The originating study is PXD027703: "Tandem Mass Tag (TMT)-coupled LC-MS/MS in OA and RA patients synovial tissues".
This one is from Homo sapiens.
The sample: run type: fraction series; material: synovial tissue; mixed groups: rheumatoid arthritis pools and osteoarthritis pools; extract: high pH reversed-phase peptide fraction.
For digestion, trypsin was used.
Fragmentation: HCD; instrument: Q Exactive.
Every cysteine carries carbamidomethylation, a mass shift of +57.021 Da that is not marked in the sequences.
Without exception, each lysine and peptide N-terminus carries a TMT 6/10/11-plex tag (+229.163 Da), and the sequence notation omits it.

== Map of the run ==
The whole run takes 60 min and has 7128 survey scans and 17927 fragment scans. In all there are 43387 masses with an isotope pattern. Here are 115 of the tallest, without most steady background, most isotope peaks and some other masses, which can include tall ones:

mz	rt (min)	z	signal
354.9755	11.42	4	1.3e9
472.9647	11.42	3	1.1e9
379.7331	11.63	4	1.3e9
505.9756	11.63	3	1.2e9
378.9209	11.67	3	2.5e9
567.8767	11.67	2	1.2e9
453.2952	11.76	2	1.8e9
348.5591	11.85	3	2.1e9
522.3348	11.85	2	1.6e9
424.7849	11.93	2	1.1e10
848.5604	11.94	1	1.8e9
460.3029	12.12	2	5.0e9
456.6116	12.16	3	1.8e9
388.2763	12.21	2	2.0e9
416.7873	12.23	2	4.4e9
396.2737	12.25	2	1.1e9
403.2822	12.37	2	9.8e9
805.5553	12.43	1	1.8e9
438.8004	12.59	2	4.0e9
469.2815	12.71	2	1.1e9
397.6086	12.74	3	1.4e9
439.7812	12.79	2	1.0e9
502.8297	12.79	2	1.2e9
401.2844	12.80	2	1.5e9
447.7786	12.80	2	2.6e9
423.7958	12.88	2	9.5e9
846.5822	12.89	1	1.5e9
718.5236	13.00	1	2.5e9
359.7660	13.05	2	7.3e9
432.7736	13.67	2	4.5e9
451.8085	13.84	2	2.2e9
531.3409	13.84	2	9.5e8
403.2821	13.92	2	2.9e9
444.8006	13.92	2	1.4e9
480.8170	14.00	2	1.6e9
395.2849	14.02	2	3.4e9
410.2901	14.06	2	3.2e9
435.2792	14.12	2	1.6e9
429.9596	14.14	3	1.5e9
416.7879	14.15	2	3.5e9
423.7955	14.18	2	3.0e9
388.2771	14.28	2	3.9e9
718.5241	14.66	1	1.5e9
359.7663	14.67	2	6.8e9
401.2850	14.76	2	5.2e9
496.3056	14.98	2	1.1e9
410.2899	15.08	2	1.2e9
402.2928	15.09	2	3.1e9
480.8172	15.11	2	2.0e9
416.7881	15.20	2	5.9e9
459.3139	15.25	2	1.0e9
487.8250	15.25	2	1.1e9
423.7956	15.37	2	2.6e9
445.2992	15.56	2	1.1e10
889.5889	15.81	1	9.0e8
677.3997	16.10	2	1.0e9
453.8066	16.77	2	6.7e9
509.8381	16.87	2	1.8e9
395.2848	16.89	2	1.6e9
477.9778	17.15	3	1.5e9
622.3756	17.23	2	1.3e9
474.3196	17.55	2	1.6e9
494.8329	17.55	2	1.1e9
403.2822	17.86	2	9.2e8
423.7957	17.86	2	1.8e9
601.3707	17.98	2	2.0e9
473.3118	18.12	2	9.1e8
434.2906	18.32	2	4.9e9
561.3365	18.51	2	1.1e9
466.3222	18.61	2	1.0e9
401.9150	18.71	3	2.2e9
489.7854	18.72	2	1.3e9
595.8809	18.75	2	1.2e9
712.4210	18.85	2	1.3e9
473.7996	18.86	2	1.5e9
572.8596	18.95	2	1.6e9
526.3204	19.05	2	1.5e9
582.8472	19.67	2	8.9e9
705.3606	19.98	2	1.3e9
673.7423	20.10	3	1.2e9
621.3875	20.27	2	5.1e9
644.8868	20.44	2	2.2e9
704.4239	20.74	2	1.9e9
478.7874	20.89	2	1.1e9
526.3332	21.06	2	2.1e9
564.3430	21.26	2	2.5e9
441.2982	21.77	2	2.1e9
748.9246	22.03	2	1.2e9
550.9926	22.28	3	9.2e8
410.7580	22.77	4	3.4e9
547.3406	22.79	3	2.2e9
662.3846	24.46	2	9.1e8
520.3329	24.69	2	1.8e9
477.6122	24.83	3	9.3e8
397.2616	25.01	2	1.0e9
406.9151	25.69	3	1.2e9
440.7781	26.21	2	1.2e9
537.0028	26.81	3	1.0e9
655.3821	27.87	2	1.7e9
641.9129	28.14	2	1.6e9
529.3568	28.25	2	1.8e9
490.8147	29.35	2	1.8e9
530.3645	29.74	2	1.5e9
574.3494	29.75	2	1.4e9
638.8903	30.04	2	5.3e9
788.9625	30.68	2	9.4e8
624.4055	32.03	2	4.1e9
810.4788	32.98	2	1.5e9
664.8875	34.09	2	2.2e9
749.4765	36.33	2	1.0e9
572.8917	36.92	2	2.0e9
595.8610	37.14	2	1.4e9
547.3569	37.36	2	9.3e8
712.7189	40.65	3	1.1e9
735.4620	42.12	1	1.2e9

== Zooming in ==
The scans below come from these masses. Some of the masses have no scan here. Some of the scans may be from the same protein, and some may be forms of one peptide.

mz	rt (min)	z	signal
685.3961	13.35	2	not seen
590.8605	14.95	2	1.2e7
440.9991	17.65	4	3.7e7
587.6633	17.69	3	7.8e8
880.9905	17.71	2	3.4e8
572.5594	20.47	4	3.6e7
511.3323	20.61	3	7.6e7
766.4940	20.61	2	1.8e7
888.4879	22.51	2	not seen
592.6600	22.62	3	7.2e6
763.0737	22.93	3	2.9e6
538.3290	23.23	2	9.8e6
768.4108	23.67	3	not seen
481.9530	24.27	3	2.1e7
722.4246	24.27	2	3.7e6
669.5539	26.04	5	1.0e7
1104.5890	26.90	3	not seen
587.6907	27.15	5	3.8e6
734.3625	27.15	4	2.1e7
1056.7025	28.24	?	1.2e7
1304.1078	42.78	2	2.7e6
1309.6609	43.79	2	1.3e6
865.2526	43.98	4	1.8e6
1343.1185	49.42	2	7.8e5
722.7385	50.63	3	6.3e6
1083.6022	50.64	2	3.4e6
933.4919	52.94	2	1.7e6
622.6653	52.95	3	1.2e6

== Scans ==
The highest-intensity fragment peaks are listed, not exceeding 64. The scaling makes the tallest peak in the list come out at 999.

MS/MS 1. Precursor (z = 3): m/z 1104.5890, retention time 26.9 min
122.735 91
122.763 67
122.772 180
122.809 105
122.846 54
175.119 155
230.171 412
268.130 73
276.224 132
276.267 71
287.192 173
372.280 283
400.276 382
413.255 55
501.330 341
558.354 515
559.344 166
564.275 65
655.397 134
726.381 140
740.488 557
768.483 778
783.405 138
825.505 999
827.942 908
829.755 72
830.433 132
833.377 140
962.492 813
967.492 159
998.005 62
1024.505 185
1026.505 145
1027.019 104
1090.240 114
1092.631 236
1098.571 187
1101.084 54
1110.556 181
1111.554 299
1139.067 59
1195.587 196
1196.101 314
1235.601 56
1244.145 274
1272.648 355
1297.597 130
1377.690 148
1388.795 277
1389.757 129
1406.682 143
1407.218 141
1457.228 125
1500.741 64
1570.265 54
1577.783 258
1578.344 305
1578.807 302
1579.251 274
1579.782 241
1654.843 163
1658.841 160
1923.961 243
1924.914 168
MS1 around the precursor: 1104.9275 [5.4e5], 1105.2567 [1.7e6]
First choice: GLTGPIGPP(ox)GPAGAPGDKGESGPSGPAGPTGAR
Estimated confidence: 85%
Next best: none of these (15%)
Fragment ions: 175.119 -> y1; 230.171 -> cleaved tag; 268.130 -> internal GPP(ox); 287.192 -> b1; 372.280 -> a2; 400.276 -> b2; 501.330 -> b3; 558.354 -> b4; 655.397 -> b5; 726.381 -> y8; 740.488 -> a6; 768.483 -> b6; 783.405 -> y9; 825.505 -> b7; 827.942 -> y16++; 962.492 -> y19++; 967.492 -> y11; 998.005 -> y20++; 1024.505 -> y12; 1026.505 -> y21++; 1092.631 -> b10; 1098.571 -> p-H2O+++; 1101.084 -> b20++; 1110.556 -> y23++; 1111.554 -> y13; 1139.067 -> y24++; 1195.587 -> y25++; 1235.601 -> y26-NH3++; 1244.145 -> y26++; 1272.648 -> y27++; 1297.597 -> y15; 1377.690 -> y29++; 1388.795 -> b14; 1654.843 -> y16; 1923.961 -> y19

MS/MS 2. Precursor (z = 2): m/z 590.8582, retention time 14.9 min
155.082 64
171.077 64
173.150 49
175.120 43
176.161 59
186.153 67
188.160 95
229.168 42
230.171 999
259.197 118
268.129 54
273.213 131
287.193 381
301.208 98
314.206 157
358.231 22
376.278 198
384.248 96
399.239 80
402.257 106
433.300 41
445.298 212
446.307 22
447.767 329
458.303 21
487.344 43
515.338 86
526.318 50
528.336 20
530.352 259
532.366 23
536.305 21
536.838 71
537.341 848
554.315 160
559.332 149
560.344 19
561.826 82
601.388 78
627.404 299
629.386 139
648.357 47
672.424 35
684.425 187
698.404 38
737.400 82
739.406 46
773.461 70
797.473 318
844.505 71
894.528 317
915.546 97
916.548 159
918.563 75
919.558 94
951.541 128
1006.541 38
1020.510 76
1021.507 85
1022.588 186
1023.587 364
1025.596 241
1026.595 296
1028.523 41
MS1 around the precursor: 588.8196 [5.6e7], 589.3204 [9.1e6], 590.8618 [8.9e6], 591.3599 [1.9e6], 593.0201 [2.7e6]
First choice: GPP(ox)GPPGK
Estimated confidence: 90%
Fragment ions: 230.171 -> cleaved tag; 259.197 -> a1; 268.129 -> internal PP(ox)G; 287.193 -> b1; 314.206 -> y4++; 376.278 -> y1; 384.248 -> b2; 399.239 -> y6++; 433.300 -> y2; 447.767 -> y7++; 526.318 -> a4; 530.352 -> y3; 536.305 -> b4-H2O; 554.315 -> b4; 627.404 -> y4; 684.425 -> y5; 797.473 -> y6; 894.528 -> y7

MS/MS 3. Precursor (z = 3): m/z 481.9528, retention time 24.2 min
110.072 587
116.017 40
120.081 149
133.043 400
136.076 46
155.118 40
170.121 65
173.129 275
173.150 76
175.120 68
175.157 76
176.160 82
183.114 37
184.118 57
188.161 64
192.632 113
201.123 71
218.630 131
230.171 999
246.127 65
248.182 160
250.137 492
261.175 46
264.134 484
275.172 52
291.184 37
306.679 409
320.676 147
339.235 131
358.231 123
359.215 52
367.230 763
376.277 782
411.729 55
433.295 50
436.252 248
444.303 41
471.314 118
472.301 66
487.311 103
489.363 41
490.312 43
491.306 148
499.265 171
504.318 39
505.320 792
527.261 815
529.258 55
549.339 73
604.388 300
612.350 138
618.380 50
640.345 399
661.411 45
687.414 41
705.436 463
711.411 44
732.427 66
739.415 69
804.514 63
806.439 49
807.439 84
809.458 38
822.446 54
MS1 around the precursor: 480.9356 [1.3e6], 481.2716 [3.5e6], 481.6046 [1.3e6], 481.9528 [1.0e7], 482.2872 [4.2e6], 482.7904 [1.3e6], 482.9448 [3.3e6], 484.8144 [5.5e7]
First choice: HCLVTVEK
Estimated confidence: 99%
Fragment ions: 110.072 -> imm. H; 133.043 -> imm. C(cam); 173.129 -> internal VT-CO; 183.114 -> internal VT-H2O; 184.118 -> b1++; 201.123 -> internal VT; 230.171 -> cleaved tag; 264.134 -> b2++; 320.676 -> b3++; 339.235 -> a1; 367.230 -> b1; 376.277 -> y1; 411.729 -> b5-H2O++; 487.311 -> y2-H2O; 499.265 -> a2; 505.320 -> y2; 527.261 -> b2; 604.388 -> y3; 612.350 -> a3; 640.345 -> b3; 705.436 -> y4; 739.415 -> b4; 822.446 -> b5-H2O

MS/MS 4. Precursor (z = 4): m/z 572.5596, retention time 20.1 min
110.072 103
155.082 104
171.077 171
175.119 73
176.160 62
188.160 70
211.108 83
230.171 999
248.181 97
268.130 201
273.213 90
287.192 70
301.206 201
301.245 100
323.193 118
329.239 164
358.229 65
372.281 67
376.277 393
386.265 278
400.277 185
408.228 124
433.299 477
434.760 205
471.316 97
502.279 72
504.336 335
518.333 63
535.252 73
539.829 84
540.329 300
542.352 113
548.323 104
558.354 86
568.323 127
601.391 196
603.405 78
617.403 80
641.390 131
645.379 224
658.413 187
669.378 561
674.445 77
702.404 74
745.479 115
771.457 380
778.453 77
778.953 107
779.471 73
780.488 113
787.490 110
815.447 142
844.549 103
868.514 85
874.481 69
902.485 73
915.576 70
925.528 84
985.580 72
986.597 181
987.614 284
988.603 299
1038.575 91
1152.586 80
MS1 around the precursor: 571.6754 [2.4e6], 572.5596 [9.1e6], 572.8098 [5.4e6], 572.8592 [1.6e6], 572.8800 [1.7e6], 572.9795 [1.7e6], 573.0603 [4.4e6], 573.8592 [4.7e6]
First choice: VGP(ox)P(ox)GPSGNAGPP(ox)GPP(ox)GPAGK
Estimated confidence: 70%
Next best: none of these (30%)
Fragment ions: 230.171 -> cleaved tag; 268.130 -> internal P(ox)GP; 301.245 -> a1; 329.239 -> b1; 376.277 -> y1; 386.265 -> b2; 433.299 -> y2; 434.760 -> y7++; 471.316 -> a3; 504.336 -> y3; 535.252 -> internal PP(ox)GPP(ox)G; 568.323 -> y10++; 601.391 -> y4; 641.390 -> y5-NH3; 658.413 -> y5; 669.378 -> b5; 771.457 -> y6; 868.514 -> y7; 925.528 -> y8; 1038.575 -> y9; 1152.586 -> b11

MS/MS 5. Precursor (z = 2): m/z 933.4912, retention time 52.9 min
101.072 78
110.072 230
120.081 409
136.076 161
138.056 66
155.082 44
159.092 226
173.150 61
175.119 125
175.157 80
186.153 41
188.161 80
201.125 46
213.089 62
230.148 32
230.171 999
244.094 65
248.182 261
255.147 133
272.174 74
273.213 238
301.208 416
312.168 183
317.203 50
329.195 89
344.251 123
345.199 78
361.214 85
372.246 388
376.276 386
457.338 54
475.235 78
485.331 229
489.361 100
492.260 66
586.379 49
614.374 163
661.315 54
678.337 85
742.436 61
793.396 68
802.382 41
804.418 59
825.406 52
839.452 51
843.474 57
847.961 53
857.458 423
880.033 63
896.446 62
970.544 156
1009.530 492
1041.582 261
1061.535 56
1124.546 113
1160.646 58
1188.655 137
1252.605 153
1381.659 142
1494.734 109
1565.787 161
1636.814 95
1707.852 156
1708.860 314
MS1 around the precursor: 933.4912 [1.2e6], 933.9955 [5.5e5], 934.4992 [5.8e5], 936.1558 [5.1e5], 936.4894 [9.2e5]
First choice: AALEQDLAFWYGPR
Estimated confidence: 99%
Fragment ions: 101.072 -> imm. Q; 120.081 -> imm. F; 136.076 -> imm. Y; 155.082 -> internal GP; 159.092 -> imm. W; 175.119 -> y1; 230.171 -> cleaved tag; 244.094 -> internal QD; 255.147 -> y2-NH3; 272.174 -> y2; 273.213 -> a1; 301.208 -> b1; 312.168 -> y3-NH3; 329.195 -> y3; 344.251 -> a2; 372.246 -> b2; 457.338 -> a3; 475.235 -> y4-NH3; 485.331 -> b3; 492.260 -> y4; 586.379 -> a4; 614.374 -> b4; 661.315 -> y5-NH3; 678.337 -> y5; 742.436 -> b5; 825.406 -> y6; 839.452 -> b6-H2O; 857.458 -> b6; 896.446 -> y7; 970.544 -> b7; 1009.530 -> y8; 1041.582 -> b8; 1124.546 -> y9; 1188.655 -> b9; 1252.605 -> y10; 1381.659 -> y11; 1494.734 -> y12; 1565.787 -> y13

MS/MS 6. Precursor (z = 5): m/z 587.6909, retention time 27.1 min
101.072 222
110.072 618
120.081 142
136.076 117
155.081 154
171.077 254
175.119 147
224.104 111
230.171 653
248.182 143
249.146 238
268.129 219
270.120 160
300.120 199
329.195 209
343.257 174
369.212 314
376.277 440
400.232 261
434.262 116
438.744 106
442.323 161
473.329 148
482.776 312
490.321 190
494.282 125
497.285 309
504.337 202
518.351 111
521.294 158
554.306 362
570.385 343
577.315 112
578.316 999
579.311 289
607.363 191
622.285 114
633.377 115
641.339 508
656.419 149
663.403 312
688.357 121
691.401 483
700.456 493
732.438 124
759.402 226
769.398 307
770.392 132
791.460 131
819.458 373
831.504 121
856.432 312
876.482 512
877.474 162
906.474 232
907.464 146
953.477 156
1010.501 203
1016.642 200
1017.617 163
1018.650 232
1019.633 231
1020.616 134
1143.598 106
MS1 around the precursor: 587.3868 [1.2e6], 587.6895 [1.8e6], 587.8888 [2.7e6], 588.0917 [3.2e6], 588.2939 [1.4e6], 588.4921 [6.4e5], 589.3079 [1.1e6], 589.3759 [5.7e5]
First choice: GFSGLQGPP(ox)GPP(ox)GSP(ox)GEQGPSGASGPAGPR
Estimated confidence: 60%
Next best: none of these (40%)
Fragment ions: 101.072 -> imm. Q; 120.081 -> imm. F; 175.119 -> y1; 230.171 -> cleaved tag; 249.146 -> y5++; 268.129 -> internal GPP(ox); 300.120 -> internal P(ox)GE; 329.195 -> y3; 400.232 -> y4; 434.262 -> b2; 497.285 -> y5; 521.294 -> b3; 554.306 -> y6; 578.316 -> b4; 641.339 -> y7; 663.403 -> a5; 691.401 -> b5; 769.398 -> y9; 791.460 -> a6; 819.458 -> b6; 856.432 -> y10; 876.482 -> b7; 953.477 -> y11; 1010.501 -> y12; 1143.598 -> b10

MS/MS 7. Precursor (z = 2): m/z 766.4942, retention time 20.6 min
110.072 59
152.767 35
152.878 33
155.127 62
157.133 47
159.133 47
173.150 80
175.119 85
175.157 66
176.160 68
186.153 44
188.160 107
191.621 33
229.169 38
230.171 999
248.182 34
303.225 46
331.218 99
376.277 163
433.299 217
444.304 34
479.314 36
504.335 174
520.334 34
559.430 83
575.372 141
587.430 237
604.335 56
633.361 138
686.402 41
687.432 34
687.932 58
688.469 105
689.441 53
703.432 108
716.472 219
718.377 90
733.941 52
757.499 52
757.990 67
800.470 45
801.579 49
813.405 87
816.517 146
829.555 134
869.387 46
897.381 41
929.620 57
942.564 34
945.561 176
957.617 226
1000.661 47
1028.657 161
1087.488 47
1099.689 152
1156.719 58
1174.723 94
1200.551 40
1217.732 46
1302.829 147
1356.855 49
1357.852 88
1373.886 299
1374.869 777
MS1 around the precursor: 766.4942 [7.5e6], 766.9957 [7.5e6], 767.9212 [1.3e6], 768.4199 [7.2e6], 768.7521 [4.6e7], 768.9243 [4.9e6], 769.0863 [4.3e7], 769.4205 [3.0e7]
First choice: KELQAAGK
Estimated confidence: 99%
Fragment ions: 230.171 -> cleaved tag; 376.277 -> y1; 433.299 -> y2; 479.314 -> b4++; 504.335 -> y3; 559.430 -> a1; 575.372 -> y4; 587.430 -> b1; 686.402 -> y5-NH3; 703.432 -> y5; 716.472 -> b2; 816.517 -> y6; 829.555 -> b3; 929.620 -> a4; 945.561 -> y7; 957.617 -> b4; 1000.661 -> a5; 1028.657 -> b5; 1099.689 -> b6; 1156.719 -> b7

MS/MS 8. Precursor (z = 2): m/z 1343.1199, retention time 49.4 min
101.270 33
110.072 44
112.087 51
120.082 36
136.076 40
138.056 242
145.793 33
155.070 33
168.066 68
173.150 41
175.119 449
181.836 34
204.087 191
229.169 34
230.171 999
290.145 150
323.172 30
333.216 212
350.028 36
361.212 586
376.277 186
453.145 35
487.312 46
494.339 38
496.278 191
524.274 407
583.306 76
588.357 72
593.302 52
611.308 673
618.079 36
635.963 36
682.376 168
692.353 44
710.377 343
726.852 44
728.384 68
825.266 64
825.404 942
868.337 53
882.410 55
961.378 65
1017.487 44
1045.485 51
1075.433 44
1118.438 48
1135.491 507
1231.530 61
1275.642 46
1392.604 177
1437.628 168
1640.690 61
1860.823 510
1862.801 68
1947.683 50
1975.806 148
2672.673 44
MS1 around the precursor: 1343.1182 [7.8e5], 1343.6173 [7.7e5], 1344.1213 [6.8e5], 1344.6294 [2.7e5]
First choice: MYSVN(deam)GYTFGSLPGLSMCAEDR
Estimated confidence: 99%
Fragment ions: 112.087 -> imm. R-NH3; 120.082 -> imm. F; 136.076 -> imm. Y; 175.119 -> y1; 230.171 -> cleaved tag; 290.145 -> y2; 333.216 -> a1; 361.212 -> b1; 496.278 -> a2; 524.274 -> b2; 583.306 -> a3; 593.302 -> b3-H2O; 611.308 -> b3; 682.376 -> a4; 692.353 -> b4-H2O; 710.377 -> b4; 825.404 -> b5; 868.337 -> y7; 882.410 -> b6; 1017.487 -> a7; 1045.485 -> b7; 1135.491 -> y10; 1231.530 -> y11-NH3; 1392.604 -> y13; 1860.823 -> y17

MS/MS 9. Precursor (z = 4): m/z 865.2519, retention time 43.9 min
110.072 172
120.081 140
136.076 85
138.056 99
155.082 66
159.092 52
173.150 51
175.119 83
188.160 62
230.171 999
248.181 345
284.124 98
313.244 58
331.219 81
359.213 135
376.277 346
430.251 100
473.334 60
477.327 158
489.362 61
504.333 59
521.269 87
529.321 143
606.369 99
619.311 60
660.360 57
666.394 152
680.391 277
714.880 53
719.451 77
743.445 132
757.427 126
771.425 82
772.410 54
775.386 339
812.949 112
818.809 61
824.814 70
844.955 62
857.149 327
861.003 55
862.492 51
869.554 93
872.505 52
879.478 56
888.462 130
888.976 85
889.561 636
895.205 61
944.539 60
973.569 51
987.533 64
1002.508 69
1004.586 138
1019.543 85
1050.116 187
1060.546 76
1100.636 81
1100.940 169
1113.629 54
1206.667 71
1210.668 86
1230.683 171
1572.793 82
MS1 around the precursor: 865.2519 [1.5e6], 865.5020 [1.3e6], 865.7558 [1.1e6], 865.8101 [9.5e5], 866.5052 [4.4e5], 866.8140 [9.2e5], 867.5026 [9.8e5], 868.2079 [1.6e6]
First choice: EAVMDINKPGPLFKPEN(deam)GLLETK
Estimated confidence: 98%
Fragment ions: 120.081 -> imm. F; 155.082 -> internal PG; 230.171 -> cleaved tag; 331.219 -> a1; 359.213 -> b1; 376.277 -> y1; 430.251 -> b2; 477.327 -> y2; 529.321 -> b3; 606.369 -> y3; 660.360 -> b4; 680.391 -> b8++; 719.451 -> y4; 743.445 -> b14+++; 757.427 -> b10++; 775.386 -> b5; 818.809 -> b16+++; 857.149 -> b17+++; 861.003 -> p-NH3++++; 862.492 -> b12++; 888.462 -> b6; 889.561 -> y6; 895.205 -> y18+++; 1002.508 -> b7; 1004.586 -> y7; 1050.116 -> y15++; 1230.683 -> y9

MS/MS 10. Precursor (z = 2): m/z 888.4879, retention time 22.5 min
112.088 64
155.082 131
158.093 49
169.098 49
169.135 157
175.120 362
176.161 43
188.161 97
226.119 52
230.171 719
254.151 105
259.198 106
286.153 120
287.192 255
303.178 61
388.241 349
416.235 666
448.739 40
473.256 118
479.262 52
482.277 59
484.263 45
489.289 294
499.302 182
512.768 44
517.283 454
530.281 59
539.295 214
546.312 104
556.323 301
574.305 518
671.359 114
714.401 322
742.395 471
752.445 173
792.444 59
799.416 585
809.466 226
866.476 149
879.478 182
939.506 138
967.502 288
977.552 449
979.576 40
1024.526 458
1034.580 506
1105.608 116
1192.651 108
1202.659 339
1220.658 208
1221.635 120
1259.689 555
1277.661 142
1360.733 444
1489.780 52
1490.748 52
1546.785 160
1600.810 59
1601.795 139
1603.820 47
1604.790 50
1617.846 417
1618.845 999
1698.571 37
First choice: GETGPAGPAGPVGPVGAR
Estimated confidence: 99%
Fragment ions: 112.088 -> imm. R-NH3; 155.082 -> internal GP; 158.093 -> y1-NH3; 169.098 -> internal PA; 175.120 -> y1; 226.119 -> internal GPA; 230.171 -> cleaved tag; 254.151 -> internal GPV; 259.198 -> a1; 286.153 -> y3-NH3; 287.192 -> b1; 303.178 -> y3; 388.241 -> a2; 416.235 -> b2; 479.262 -> internal PAGPVG; 482.277 -> y5-NH3; 489.289 -> y11++; 499.302 -> y5; 517.283 -> b3; 539.295 -> y6-NH3; 546.312 -> a4; 556.323 -> y6; 574.305 -> b4; 671.359 -> b5; 714.401 -> a6; 742.395 -> b6; 752.445 -> y8; 792.444 -> y9-NH3; 799.416 -> b7; 809.466 -> y9; 879.478 -> p-H2O++; 939.506 -> a9; 967.502 -> b9; 977.552 -> y11; 1024.526 -> b10; 1034.580 -> y12; 1105.608 -> y13; 1192.651 -> a12; 1202.659 -> y14; 1220.658 -> b12; 1259.689 -> y15; 1277.661 -> b13; 1360.733 -> y16; 1489.780 -> y17

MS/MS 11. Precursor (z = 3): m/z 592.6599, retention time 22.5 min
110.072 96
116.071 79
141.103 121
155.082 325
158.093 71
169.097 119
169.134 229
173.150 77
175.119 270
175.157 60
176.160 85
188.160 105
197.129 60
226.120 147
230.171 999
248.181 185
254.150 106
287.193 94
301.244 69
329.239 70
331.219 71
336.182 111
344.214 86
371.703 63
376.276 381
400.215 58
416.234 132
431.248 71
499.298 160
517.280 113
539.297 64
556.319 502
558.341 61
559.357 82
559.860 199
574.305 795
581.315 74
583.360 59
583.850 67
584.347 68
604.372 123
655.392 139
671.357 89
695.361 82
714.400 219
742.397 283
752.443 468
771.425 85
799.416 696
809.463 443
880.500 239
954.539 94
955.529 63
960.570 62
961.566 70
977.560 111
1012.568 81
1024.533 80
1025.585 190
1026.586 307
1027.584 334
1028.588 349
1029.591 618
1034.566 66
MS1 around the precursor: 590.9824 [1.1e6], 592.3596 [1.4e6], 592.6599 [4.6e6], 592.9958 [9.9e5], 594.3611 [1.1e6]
The same neutral mass as scan 10, at another charge and at about the same time. Recurring here: scan 10's b10, y1, y5, y6, y8, y9, y11 and y12.
First choice: GETGPAGPAGPVGPVGAR
Estimated confidence: 99%
Fragment ions: 141.103 -> internal PA-CO; 155.082 -> internal GP; 158.093 -> y1-NH3; 169.097 -> internal PA; 169.134 -> internal PV-CO; 175.119 -> y1; 197.129 -> internal PV; 226.120 -> internal GPA; 230.171 -> cleaved tag; 254.150 -> internal GPV; 287.193 -> b1; 416.234 -> b2; 499.298 -> y5; 517.280 -> b3; 539.297 -> y6-NH3; 556.319 -> y6; 574.305 -> b4; 655.392 -> y7; 671.357 -> b5; 714.400 -> a6; 742.397 -> b6; 752.443 -> y8; 771.425 -> a7; 799.416 -> b7; 809.463 -> y9; 880.500 -> y10; 977.560 -> y11; 1024.533 -> b10; 1034.566 -> y12

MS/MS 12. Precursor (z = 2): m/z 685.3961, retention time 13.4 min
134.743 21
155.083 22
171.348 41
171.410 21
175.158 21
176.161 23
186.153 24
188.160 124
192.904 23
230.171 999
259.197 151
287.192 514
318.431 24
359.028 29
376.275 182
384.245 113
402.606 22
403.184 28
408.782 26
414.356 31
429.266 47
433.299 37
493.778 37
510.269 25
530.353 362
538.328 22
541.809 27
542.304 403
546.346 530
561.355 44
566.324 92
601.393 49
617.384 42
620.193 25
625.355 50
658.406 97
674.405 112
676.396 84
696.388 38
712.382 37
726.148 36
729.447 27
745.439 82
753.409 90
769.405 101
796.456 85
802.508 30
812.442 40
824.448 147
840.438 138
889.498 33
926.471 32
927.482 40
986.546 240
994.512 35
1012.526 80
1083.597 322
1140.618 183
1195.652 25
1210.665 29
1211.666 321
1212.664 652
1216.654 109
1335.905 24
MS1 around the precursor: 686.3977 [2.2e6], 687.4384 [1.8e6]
First choice: GPPGSAGAP(ox)GK
Estimated confidence: 75%
Next best: none of these (25%)
Fragment ions: 155.083 -> internal PG; 230.171 -> cleaved tag; 259.197 -> a1; 287.192 -> b1; 376.275 -> y1; 384.245 -> b2; 433.299 -> y2; 493.778 -> y9++; 542.304 -> y10++; 546.346 -> y3; 617.384 -> y4; 625.355 -> b5; 674.405 -> y5; 676.396 -> p-H2O++; 696.388 -> b6; 745.439 -> y6; 753.409 -> b7; 796.456 -> a8; 824.448 -> b8; 889.498 -> y8; 986.546 -> y9; 994.512 -> b10; 1083.597 -> y10

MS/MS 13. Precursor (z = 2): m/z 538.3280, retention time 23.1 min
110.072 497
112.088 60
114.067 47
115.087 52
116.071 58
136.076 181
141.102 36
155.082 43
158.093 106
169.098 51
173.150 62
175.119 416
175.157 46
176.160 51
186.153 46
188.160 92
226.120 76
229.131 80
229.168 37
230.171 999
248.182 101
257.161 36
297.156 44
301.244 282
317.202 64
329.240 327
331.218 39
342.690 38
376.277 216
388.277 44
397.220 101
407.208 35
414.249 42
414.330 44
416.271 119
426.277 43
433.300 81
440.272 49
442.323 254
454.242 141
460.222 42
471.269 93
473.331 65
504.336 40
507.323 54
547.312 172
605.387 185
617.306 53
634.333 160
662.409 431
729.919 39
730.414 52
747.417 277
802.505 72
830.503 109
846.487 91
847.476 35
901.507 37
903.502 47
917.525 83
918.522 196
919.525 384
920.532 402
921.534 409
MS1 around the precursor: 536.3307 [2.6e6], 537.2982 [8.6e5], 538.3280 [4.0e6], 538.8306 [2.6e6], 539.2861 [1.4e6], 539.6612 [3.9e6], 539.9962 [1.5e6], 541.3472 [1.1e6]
First choice: VIYGPAAR
Estimated confidence: 99%
Fragment ions: 112.088 -> imm. R-NH3; 136.076 -> imm. Y; 158.093 -> y1-NH3; 175.119 -> y1; 226.120 -> internal GPA; 229.131 -> y2-NH3; 230.171 -> cleaved tag; 297.156 -> internal GPAA; 301.244 -> a1; 329.240 -> b1; 397.220 -> y4-NH3; 414.249 -> y4; 414.330 -> a2; 442.323 -> b2; 454.242 -> y5-NH3; 471.269 -> y5; 605.387 -> b3; 617.306 -> y6-NH3; 634.333 -> y6; 662.409 -> b4; 747.417 -> y7; 802.505 -> a6; 830.503 -> b6

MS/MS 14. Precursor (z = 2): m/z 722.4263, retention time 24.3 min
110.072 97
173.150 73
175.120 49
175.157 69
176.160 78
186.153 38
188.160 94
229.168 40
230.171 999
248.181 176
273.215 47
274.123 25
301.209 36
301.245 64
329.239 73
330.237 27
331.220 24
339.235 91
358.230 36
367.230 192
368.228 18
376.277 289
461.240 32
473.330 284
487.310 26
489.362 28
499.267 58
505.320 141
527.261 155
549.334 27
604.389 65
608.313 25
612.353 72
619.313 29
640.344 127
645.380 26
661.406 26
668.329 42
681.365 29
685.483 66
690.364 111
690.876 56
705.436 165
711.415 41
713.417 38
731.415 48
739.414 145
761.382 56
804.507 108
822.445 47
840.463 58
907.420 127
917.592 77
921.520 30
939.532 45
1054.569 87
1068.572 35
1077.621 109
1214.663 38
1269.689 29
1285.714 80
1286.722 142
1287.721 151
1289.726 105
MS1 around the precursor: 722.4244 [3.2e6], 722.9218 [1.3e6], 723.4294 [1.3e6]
Same neutral mass as scan 3, at another charge and at about the same time. The peaks in common include that scan's b1, b2, b3, b4, y1, y2, y3 and y4.
First choice: HCLVTVEK
Estimated confidence: 99%
Fragment ions: 110.072 -> imm. H; 230.171 -> cleaved tag; 339.235 -> a1; 367.230 -> b1; 376.277 -> y1; 487.310 -> y2-H2O; 499.267 -> a2; 505.320 -> y2; 527.261 -> b2; 604.389 -> y3; 612.353 -> a3; 640.344 -> b3; 705.436 -> y4; 711.415 -> a4; 713.417 -> p-H2O++; 739.414 -> b4; 804.507 -> y5; 822.445 -> b5-H2O; 840.463 -> b5; 917.592 -> y6; 921.520 -> b6-H2O; 939.532 -> b6; 1068.572 -> b7; 1077.621 -> y7

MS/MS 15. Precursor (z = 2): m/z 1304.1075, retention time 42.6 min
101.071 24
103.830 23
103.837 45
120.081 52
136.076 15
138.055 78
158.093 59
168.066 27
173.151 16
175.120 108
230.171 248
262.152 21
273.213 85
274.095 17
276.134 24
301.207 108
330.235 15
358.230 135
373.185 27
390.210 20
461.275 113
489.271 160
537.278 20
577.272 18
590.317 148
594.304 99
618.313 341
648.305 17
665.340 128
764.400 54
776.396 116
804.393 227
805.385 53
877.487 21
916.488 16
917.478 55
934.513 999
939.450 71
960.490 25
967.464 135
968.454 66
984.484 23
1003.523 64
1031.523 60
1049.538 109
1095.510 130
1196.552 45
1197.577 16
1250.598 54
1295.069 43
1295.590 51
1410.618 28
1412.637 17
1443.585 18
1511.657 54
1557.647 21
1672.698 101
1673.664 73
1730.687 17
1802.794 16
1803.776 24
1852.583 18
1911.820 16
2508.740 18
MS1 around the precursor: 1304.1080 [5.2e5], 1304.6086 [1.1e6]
First choice: AGMEWYQTCSNN(deam)GLVAGFQSR selected as M+1
Estimated confidence: 90%
Fragment ions: 101.071 -> imm. Q; 120.081 -> imm. F; 136.076 -> imm. Y; 158.093 -> y1-NH3; 175.120 -> y1; 230.171 -> cleaved tag; 262.152 -> y2; 273.213 -> a1; 276.134 -> internal FQ; 301.207 -> b1; 330.235 -> a2; 358.230 -> b2; 373.185 -> y3-NH3; 390.210 -> y3; 461.275 -> a3; 489.271 -> b3; 537.278 -> y4; 577.272 -> y5-NH3; 590.317 -> a4; 594.304 -> y5; 618.313 -> b4; 648.305 -> y6-NH3; 665.340 -> y6; 764.400 -> y7; 776.396 -> a5; 804.393 -> b5; 877.487 -> y8; 916.488 -> y9-H2O; 917.478 -> y9-NH3; 934.513 -> y9; 967.464 -> b6; 1031.523 -> y10-H2O; 1049.538 -> y10; 1095.510 -> b7; 1196.552 -> b8; 1250.598 -> y12; 1295.069 -> p-NH3++; 1557.647 -> b11; 1672.698 -> b12; 1802.794 -> y16

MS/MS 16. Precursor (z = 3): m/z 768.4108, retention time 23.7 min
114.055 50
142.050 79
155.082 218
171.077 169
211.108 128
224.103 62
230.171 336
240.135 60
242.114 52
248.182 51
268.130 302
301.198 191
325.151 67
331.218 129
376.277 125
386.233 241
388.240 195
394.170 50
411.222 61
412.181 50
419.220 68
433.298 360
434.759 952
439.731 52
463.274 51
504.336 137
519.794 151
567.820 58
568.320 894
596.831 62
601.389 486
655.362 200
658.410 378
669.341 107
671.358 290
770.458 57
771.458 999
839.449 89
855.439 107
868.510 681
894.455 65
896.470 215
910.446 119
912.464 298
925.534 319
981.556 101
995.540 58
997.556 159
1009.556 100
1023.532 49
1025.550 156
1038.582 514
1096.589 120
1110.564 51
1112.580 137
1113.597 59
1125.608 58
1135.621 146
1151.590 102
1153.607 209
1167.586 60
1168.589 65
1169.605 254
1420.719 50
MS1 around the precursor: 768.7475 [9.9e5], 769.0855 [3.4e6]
First choice: VGP(ox)P(ox)GP(ox)SGNAGPP(ox)GPP(ox)GPAGK
Estimated confidence: 65%
Next best: none of these (35%)
Fragment ions: 155.082 -> internal GP; 171.077 -> internal GP(ox); 211.108 -> internal PP(ox); 230.171 -> cleaved tag; 268.130 -> internal GPP(ox); 301.198 -> y4++; 325.151 -> internal GPP(ox)G; 376.277 -> y1; 386.233 -> y6++; 433.298 -> y2; 434.759 -> y7++; 463.274 -> y8++; 504.336 -> y3; 519.794 -> y9++; 568.320 -> y10++; 596.831 -> y11++; 601.389 -> y4; 658.410 -> y5; 771.458 -> y6; 868.510 -> y7; 925.534 -> y8; 1038.582 -> y9; 1168.589 -> b11

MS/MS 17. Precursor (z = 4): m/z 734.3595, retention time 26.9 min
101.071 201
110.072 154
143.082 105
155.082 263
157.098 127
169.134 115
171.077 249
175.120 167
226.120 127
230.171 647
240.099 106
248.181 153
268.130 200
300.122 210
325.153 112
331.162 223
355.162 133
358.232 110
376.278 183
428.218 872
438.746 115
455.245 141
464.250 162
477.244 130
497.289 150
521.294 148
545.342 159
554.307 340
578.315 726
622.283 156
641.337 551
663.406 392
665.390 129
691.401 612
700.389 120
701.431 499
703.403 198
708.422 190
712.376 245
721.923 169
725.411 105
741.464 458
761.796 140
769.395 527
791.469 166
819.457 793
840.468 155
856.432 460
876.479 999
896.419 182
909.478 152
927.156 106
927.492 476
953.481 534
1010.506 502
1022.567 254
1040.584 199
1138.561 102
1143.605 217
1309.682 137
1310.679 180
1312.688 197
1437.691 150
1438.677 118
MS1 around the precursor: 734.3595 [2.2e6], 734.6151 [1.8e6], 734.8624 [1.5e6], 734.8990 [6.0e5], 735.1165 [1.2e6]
First choice: GFSGLQGPP(ox)GPP(ox)GSP(ox)GEQGPSGASGPAGPR
Estimated confidence: 60%
Next best: none of these (40%)
Fragment ions: 101.071 -> imm. Q; 143.082 -> internal P(ox)G-CO; 155.082 -> internal GP; 171.077 -> internal P(ox)G; 175.120 -> y1; 226.120 -> internal GPA; 230.171 -> cleaved tag; 268.130 -> internal GPP(ox); 300.122 -> internal P(ox)GE; 325.153 -> internal GPP(ox)G; 355.162 -> internal PP(ox)GS; 477.244 -> y11++; 497.289 -> y5; 521.294 -> b3; 554.307 -> y6; 578.315 -> b4; 641.337 -> y7; 663.406 -> a5; 691.401 -> b5; 712.376 -> y8; 769.395 -> y9; 819.457 -> b6; 856.432 -> y10; 876.479 -> b7; 896.419 -> y20++; 953.481 -> y11; 1010.506 -> y12; 1138.561 -> y13; 1143.605 -> b10; 1437.691 -> y16

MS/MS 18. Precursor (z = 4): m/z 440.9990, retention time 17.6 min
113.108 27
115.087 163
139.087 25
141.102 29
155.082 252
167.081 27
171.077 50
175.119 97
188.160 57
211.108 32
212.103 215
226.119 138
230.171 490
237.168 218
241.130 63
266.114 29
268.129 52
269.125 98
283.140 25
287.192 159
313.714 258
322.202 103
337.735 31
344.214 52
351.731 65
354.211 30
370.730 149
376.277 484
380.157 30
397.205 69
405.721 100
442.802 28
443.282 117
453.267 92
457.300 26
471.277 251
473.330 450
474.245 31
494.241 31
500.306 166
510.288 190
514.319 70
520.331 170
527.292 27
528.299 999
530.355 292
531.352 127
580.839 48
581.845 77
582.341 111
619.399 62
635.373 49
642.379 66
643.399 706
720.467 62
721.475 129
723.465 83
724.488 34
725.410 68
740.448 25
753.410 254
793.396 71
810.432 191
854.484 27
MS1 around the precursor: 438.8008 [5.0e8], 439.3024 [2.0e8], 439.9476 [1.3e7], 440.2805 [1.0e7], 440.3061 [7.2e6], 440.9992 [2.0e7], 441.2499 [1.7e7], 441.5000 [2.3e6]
First choice: GPSGPQGPGGPP(ox)GPK
Estimated confidence: 90%
Fragment ions: 155.082 -> internal GP; 171.077 -> internal P(ox)G; 211.108 -> internal PP(ox); 212.103 -> internal GPG; 226.119 -> internal PQ; 230.171 -> cleaved tag; 237.168 -> y2++; 268.129 -> internal GPP(ox); 269.125 -> internal GPGG; 283.140 -> internal GPQ; 287.192 -> b1; 322.202 -> y4++; 370.730 -> y5++; 376.277 -> y1; 443.282 -> a3; 453.267 -> b3-H2O; 471.277 -> b3; 473.330 -> y2; 500.306 -> a4; 510.288 -> b4-H2O; 528.299 -> b4; 530.355 -> y3; 643.399 -> y4; 725.410 -> a6; 740.448 -> y5; 753.410 -> b6; 810.432 -> b7

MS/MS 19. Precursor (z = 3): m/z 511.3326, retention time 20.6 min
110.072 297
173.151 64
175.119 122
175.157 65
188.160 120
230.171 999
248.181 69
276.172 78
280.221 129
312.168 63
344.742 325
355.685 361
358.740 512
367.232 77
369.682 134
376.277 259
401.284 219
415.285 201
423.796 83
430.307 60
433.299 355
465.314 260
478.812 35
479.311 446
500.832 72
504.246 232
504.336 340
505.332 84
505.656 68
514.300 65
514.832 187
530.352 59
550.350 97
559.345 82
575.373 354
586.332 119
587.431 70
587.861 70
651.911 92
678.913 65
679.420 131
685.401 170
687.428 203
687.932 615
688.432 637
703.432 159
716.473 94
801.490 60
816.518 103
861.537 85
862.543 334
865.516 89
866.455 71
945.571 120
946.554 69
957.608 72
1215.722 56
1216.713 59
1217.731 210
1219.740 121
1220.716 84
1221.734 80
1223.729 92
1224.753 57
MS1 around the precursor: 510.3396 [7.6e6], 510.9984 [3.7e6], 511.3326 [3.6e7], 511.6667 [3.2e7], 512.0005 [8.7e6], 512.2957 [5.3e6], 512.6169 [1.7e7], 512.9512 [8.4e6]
The same neutral mass as scan 7, at another charge and at about the same time. Recurring here: that scan's b4, b4++, y1, y2, y3, y4, y5 and y6.
First choice: KELQAAGK
Estimated confidence: 99%
Fragment ions: 230.171 -> cleaved tag; 358.740 -> b2++; 376.277 -> y1; 415.285 -> b3++; 433.299 -> y2; 479.311 -> b4++; 504.336 -> y3; 505.332 -> p-H2O+++; 505.656 -> p-NH3+++; 514.832 -> b5++; 550.350 -> b6++; 575.373 -> y4; 587.431 -> b1; 703.432 -> y5; 716.473 -> b2; 816.518 -> y6; 957.608 -> b4

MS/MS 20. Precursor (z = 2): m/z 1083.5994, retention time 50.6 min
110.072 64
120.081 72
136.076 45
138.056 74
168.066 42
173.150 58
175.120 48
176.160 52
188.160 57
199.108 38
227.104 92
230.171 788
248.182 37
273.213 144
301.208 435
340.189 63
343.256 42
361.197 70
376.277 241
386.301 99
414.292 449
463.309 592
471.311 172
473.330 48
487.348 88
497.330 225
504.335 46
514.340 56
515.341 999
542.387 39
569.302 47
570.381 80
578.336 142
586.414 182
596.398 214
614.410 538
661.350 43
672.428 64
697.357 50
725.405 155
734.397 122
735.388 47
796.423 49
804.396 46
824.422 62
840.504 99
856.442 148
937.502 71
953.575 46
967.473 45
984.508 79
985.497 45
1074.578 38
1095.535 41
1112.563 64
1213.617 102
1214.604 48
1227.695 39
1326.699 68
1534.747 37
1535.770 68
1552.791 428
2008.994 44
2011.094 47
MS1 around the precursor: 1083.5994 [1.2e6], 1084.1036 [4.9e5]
First choice: ALTVPELTQQMFDSK
Estimated confidence: 99%
Fragment ions: 120.081 -> imm. F; 199.108 -> internal PE-CO; 227.104 -> internal PE; 230.171 -> cleaved tag; 273.213 -> a1; 301.208 -> b1; 340.189 -> internal PEL; 376.277 -> y1; 386.301 -> a2; 414.292 -> b2; 463.309 -> y2; 487.348 -> a3; 497.330 -> b3-H2O; 515.341 -> b3; 578.336 -> y3; 586.414 -> a4; 596.398 -> b4-H2O; 614.410 -> b4; 697.357 -> internal PELTQQ; 725.405 -> y4; 840.504 -> b6; 856.442 -> y5; 967.473 -> y6-NH3; 984.508 -> y6; 1095.535 -> y7-NH3; 1112.563 -> y7; 1213.617 -> y8; 1326.699 -> y9; 1535.770 -> y11-NH3; 1552.791 -> y11

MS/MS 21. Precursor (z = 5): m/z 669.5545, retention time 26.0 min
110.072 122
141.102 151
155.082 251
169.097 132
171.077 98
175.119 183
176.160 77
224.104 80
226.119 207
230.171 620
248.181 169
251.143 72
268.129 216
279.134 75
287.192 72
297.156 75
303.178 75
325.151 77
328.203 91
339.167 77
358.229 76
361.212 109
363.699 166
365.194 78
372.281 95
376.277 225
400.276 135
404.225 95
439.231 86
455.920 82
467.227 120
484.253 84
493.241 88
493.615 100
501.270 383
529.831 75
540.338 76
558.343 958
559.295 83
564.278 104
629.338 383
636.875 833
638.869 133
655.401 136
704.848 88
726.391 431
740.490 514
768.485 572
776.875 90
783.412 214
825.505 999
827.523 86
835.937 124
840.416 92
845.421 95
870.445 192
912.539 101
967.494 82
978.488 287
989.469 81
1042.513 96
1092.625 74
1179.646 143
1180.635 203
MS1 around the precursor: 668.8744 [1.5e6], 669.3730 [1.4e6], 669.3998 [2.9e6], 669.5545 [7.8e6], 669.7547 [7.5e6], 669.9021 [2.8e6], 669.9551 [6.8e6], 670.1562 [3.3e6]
First choice: not identified

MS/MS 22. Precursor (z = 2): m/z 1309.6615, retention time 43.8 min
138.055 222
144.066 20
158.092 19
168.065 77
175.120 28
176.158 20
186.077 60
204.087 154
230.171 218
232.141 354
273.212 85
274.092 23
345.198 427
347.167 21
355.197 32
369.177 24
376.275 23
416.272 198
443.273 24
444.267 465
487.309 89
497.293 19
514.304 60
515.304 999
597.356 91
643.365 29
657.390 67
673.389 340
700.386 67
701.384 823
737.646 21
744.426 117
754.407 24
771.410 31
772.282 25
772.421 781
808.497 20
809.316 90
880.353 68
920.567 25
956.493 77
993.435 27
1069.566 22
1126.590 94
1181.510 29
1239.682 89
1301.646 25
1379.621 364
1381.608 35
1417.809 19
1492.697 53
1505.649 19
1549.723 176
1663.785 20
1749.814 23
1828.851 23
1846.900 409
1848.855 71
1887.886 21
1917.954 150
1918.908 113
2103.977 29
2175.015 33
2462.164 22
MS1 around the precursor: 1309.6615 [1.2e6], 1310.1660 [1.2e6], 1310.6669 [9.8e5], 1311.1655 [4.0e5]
First choice: DVAWAPSIGLPTSTIASCSQDGR
Estimated confidence: 99%
Fragment ions: 158.092 -> y1-NH3; 175.120 -> y1; 230.171 -> cleaved tag; 232.141 -> y2; 345.198 -> b1; 347.167 -> y3; 355.197 -> internal PSIG; 416.272 -> a2; 444.267 -> b2; 487.309 -> a3; 497.293 -> b3-H2O; 515.304 -> b3; 673.389 -> a4; 701.384 -> b4; 744.426 -> a5; 754.407 -> b5-H2O; 772.421 -> b5; 809.316 -> y7; 880.353 -> y8; 956.493 -> b7; 993.435 -> y9; 1126.590 -> b9; 1181.510 -> y11; 1239.682 -> b10; 1379.621 -> y13; 1492.697 -> y14; 1549.723 -> y15; 1749.814 -> y17; 1828.851 -> y18-H2O; 1846.900 -> y18; 1917.954 -> y19; 2103.977 -> y20; 2175.015 -> y21

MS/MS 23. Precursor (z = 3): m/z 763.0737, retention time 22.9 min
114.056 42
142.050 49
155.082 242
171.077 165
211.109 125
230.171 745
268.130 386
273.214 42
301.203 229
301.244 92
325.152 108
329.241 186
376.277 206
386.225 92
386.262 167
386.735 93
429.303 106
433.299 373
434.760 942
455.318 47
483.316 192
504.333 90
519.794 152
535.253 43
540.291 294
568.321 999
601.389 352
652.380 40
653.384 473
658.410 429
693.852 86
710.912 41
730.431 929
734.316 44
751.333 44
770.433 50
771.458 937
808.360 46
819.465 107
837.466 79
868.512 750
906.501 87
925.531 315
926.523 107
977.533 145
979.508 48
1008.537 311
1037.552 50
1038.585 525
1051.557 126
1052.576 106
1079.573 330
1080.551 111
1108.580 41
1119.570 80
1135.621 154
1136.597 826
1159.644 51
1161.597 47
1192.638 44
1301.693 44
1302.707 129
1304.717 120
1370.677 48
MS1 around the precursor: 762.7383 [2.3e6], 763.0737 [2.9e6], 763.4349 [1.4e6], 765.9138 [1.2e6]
First choice: VGPP(ox)GPSGNAGP(ox)P(ox)GPP(ox)GPAGK
Estimated confidence: 75%
Next best: none of these (25%)
Fragment ions: 155.082 -> internal GP; 171.077 -> internal P(ox)G; 211.109 -> internal PP(ox); 230.171 -> cleaved tag; 268.130 -> internal GPP(ox); 301.203 -> y4++; 301.244 -> a1; 325.152 -> internal GPP(ox)G; 329.241 -> b1; 376.277 -> y1; 386.262 -> b2; 433.299 -> y2; 434.760 -> y7++; 455.318 -> a3; 483.316 -> b3; 504.333 -> y3; 519.794 -> y9++; 535.253 -> internal P(ox)GPP(ox)GP; 601.389 -> y4; 653.384 -> b5; 658.410 -> y5; 771.458 -> y6; 819.465 -> b7-H2O; 837.466 -> b7; 868.512 -> y7; 925.531 -> y8; 1008.537 -> b9; 1038.585 -> y9; 1079.573 -> b10; 1119.570 -> b11-NH3; 1136.597 -> b11

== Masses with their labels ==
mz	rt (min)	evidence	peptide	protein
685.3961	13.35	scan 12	GPPGSAGAP(ox)GK (uncertain)	COL1A1, if the peptide is right
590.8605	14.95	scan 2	GPP(ox)GPPGK	COL1A1 (or a close relative)
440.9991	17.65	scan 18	GPSGPQGPGGPP(ox)GPK	COL1A1
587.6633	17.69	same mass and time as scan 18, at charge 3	GPSGPQGPGGPP(ox)GPK	COL1A1
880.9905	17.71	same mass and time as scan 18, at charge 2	GPSGPQGPGGPP(ox)GPK	COL1A1
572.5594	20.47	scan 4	VGP(ox)P(ox)GPSGNAGPP(ox)GPP(ox)GPAGK (uncertain)	COL1A1, if the peptide is right
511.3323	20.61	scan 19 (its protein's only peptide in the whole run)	KELQAAGK	GPI (rests on one peptide)
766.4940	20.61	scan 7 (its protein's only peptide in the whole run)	KELQAAGK	GPI (rests on one peptide)
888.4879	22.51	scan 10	GETGPAGPAGPVGPVGAR	COL1A1
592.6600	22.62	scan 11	GETGPAGPAGPVGPVGAR	COL1A1
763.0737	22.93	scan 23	VGPP(ox)GPSGNAGP(ox)P(ox)GPP(ox)GPAGK (uncertain)	COL1A1, if the peptide is right
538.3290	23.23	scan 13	VIYGPAAR	ENPP1
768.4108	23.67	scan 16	VGP(ox)P(ox)GP(ox)SGNAGPP(ox)GPP(ox)GPAGK (uncertain)	COL1A1, if the peptide is right
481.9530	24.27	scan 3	HCLVTVEK	PROS1
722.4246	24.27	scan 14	HCLVTVEK	PROS1
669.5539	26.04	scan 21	no label	-
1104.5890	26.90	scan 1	GLTGPIGPP(ox)GPAGAPGDKGESGPSGPAGPTGAR	COL1A1
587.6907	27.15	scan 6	GFSGLQGPP(ox)GPP(ox)GSP(ox)GEQGPSGASGPAGPR (uncertain)	COL1A1, if the peptide is right
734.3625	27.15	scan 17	GFSGLQGPP(ox)GPP(ox)GSP(ox)GEQGPSGASGPAGPR (uncertain)	COL1A1, if the peptide is right
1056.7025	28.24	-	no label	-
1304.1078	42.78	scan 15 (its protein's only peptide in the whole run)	AGMEWYQTCSNN(deam)GLVAGFQSR selected as M+1	DPT (rests on one peptide)
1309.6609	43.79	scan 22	DVAWAPSIGLPTSTIASCSQDGR	SEC13
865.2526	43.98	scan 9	EAVMDINKPGPLFKPEN(deam)GLLETK	PROS1
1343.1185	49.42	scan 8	MYSVN(deam)GYTFGSLPGLSMCAEDR	CP
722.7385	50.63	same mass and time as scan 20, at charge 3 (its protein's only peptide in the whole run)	ALTVPELTQQMFDSK	TUBB2A (or a close relative) (rests on one peptide)
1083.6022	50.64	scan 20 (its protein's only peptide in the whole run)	ALTVPELTQQMFDSK	TUBB2A (or a close relative) (rests on one peptide)
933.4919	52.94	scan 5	AALEQDLAFWYGPR	HMOX1
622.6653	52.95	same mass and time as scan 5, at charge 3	AALEQDLAFWYGPR	HMOX1

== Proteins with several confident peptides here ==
- Scans 1, 2, 10, 11 and 18: 4 peptides of Collagen alpha-1(I) chain (COL1A1, P02452). These scans cover residues 221-228, 416-430, 764-796 and 1067-1084 of its 1464 residues. 1 of the peptides could also come from a close relative. Scans 4, 6, 12, 16, 17 and 23 may belong here too.
- Scans 3, 9 and 14: 2 peptides of Vitamin K-dependent protein S (PROS1, P07225). These scans cover residues 402-424 and 474-481 of its 676 residues.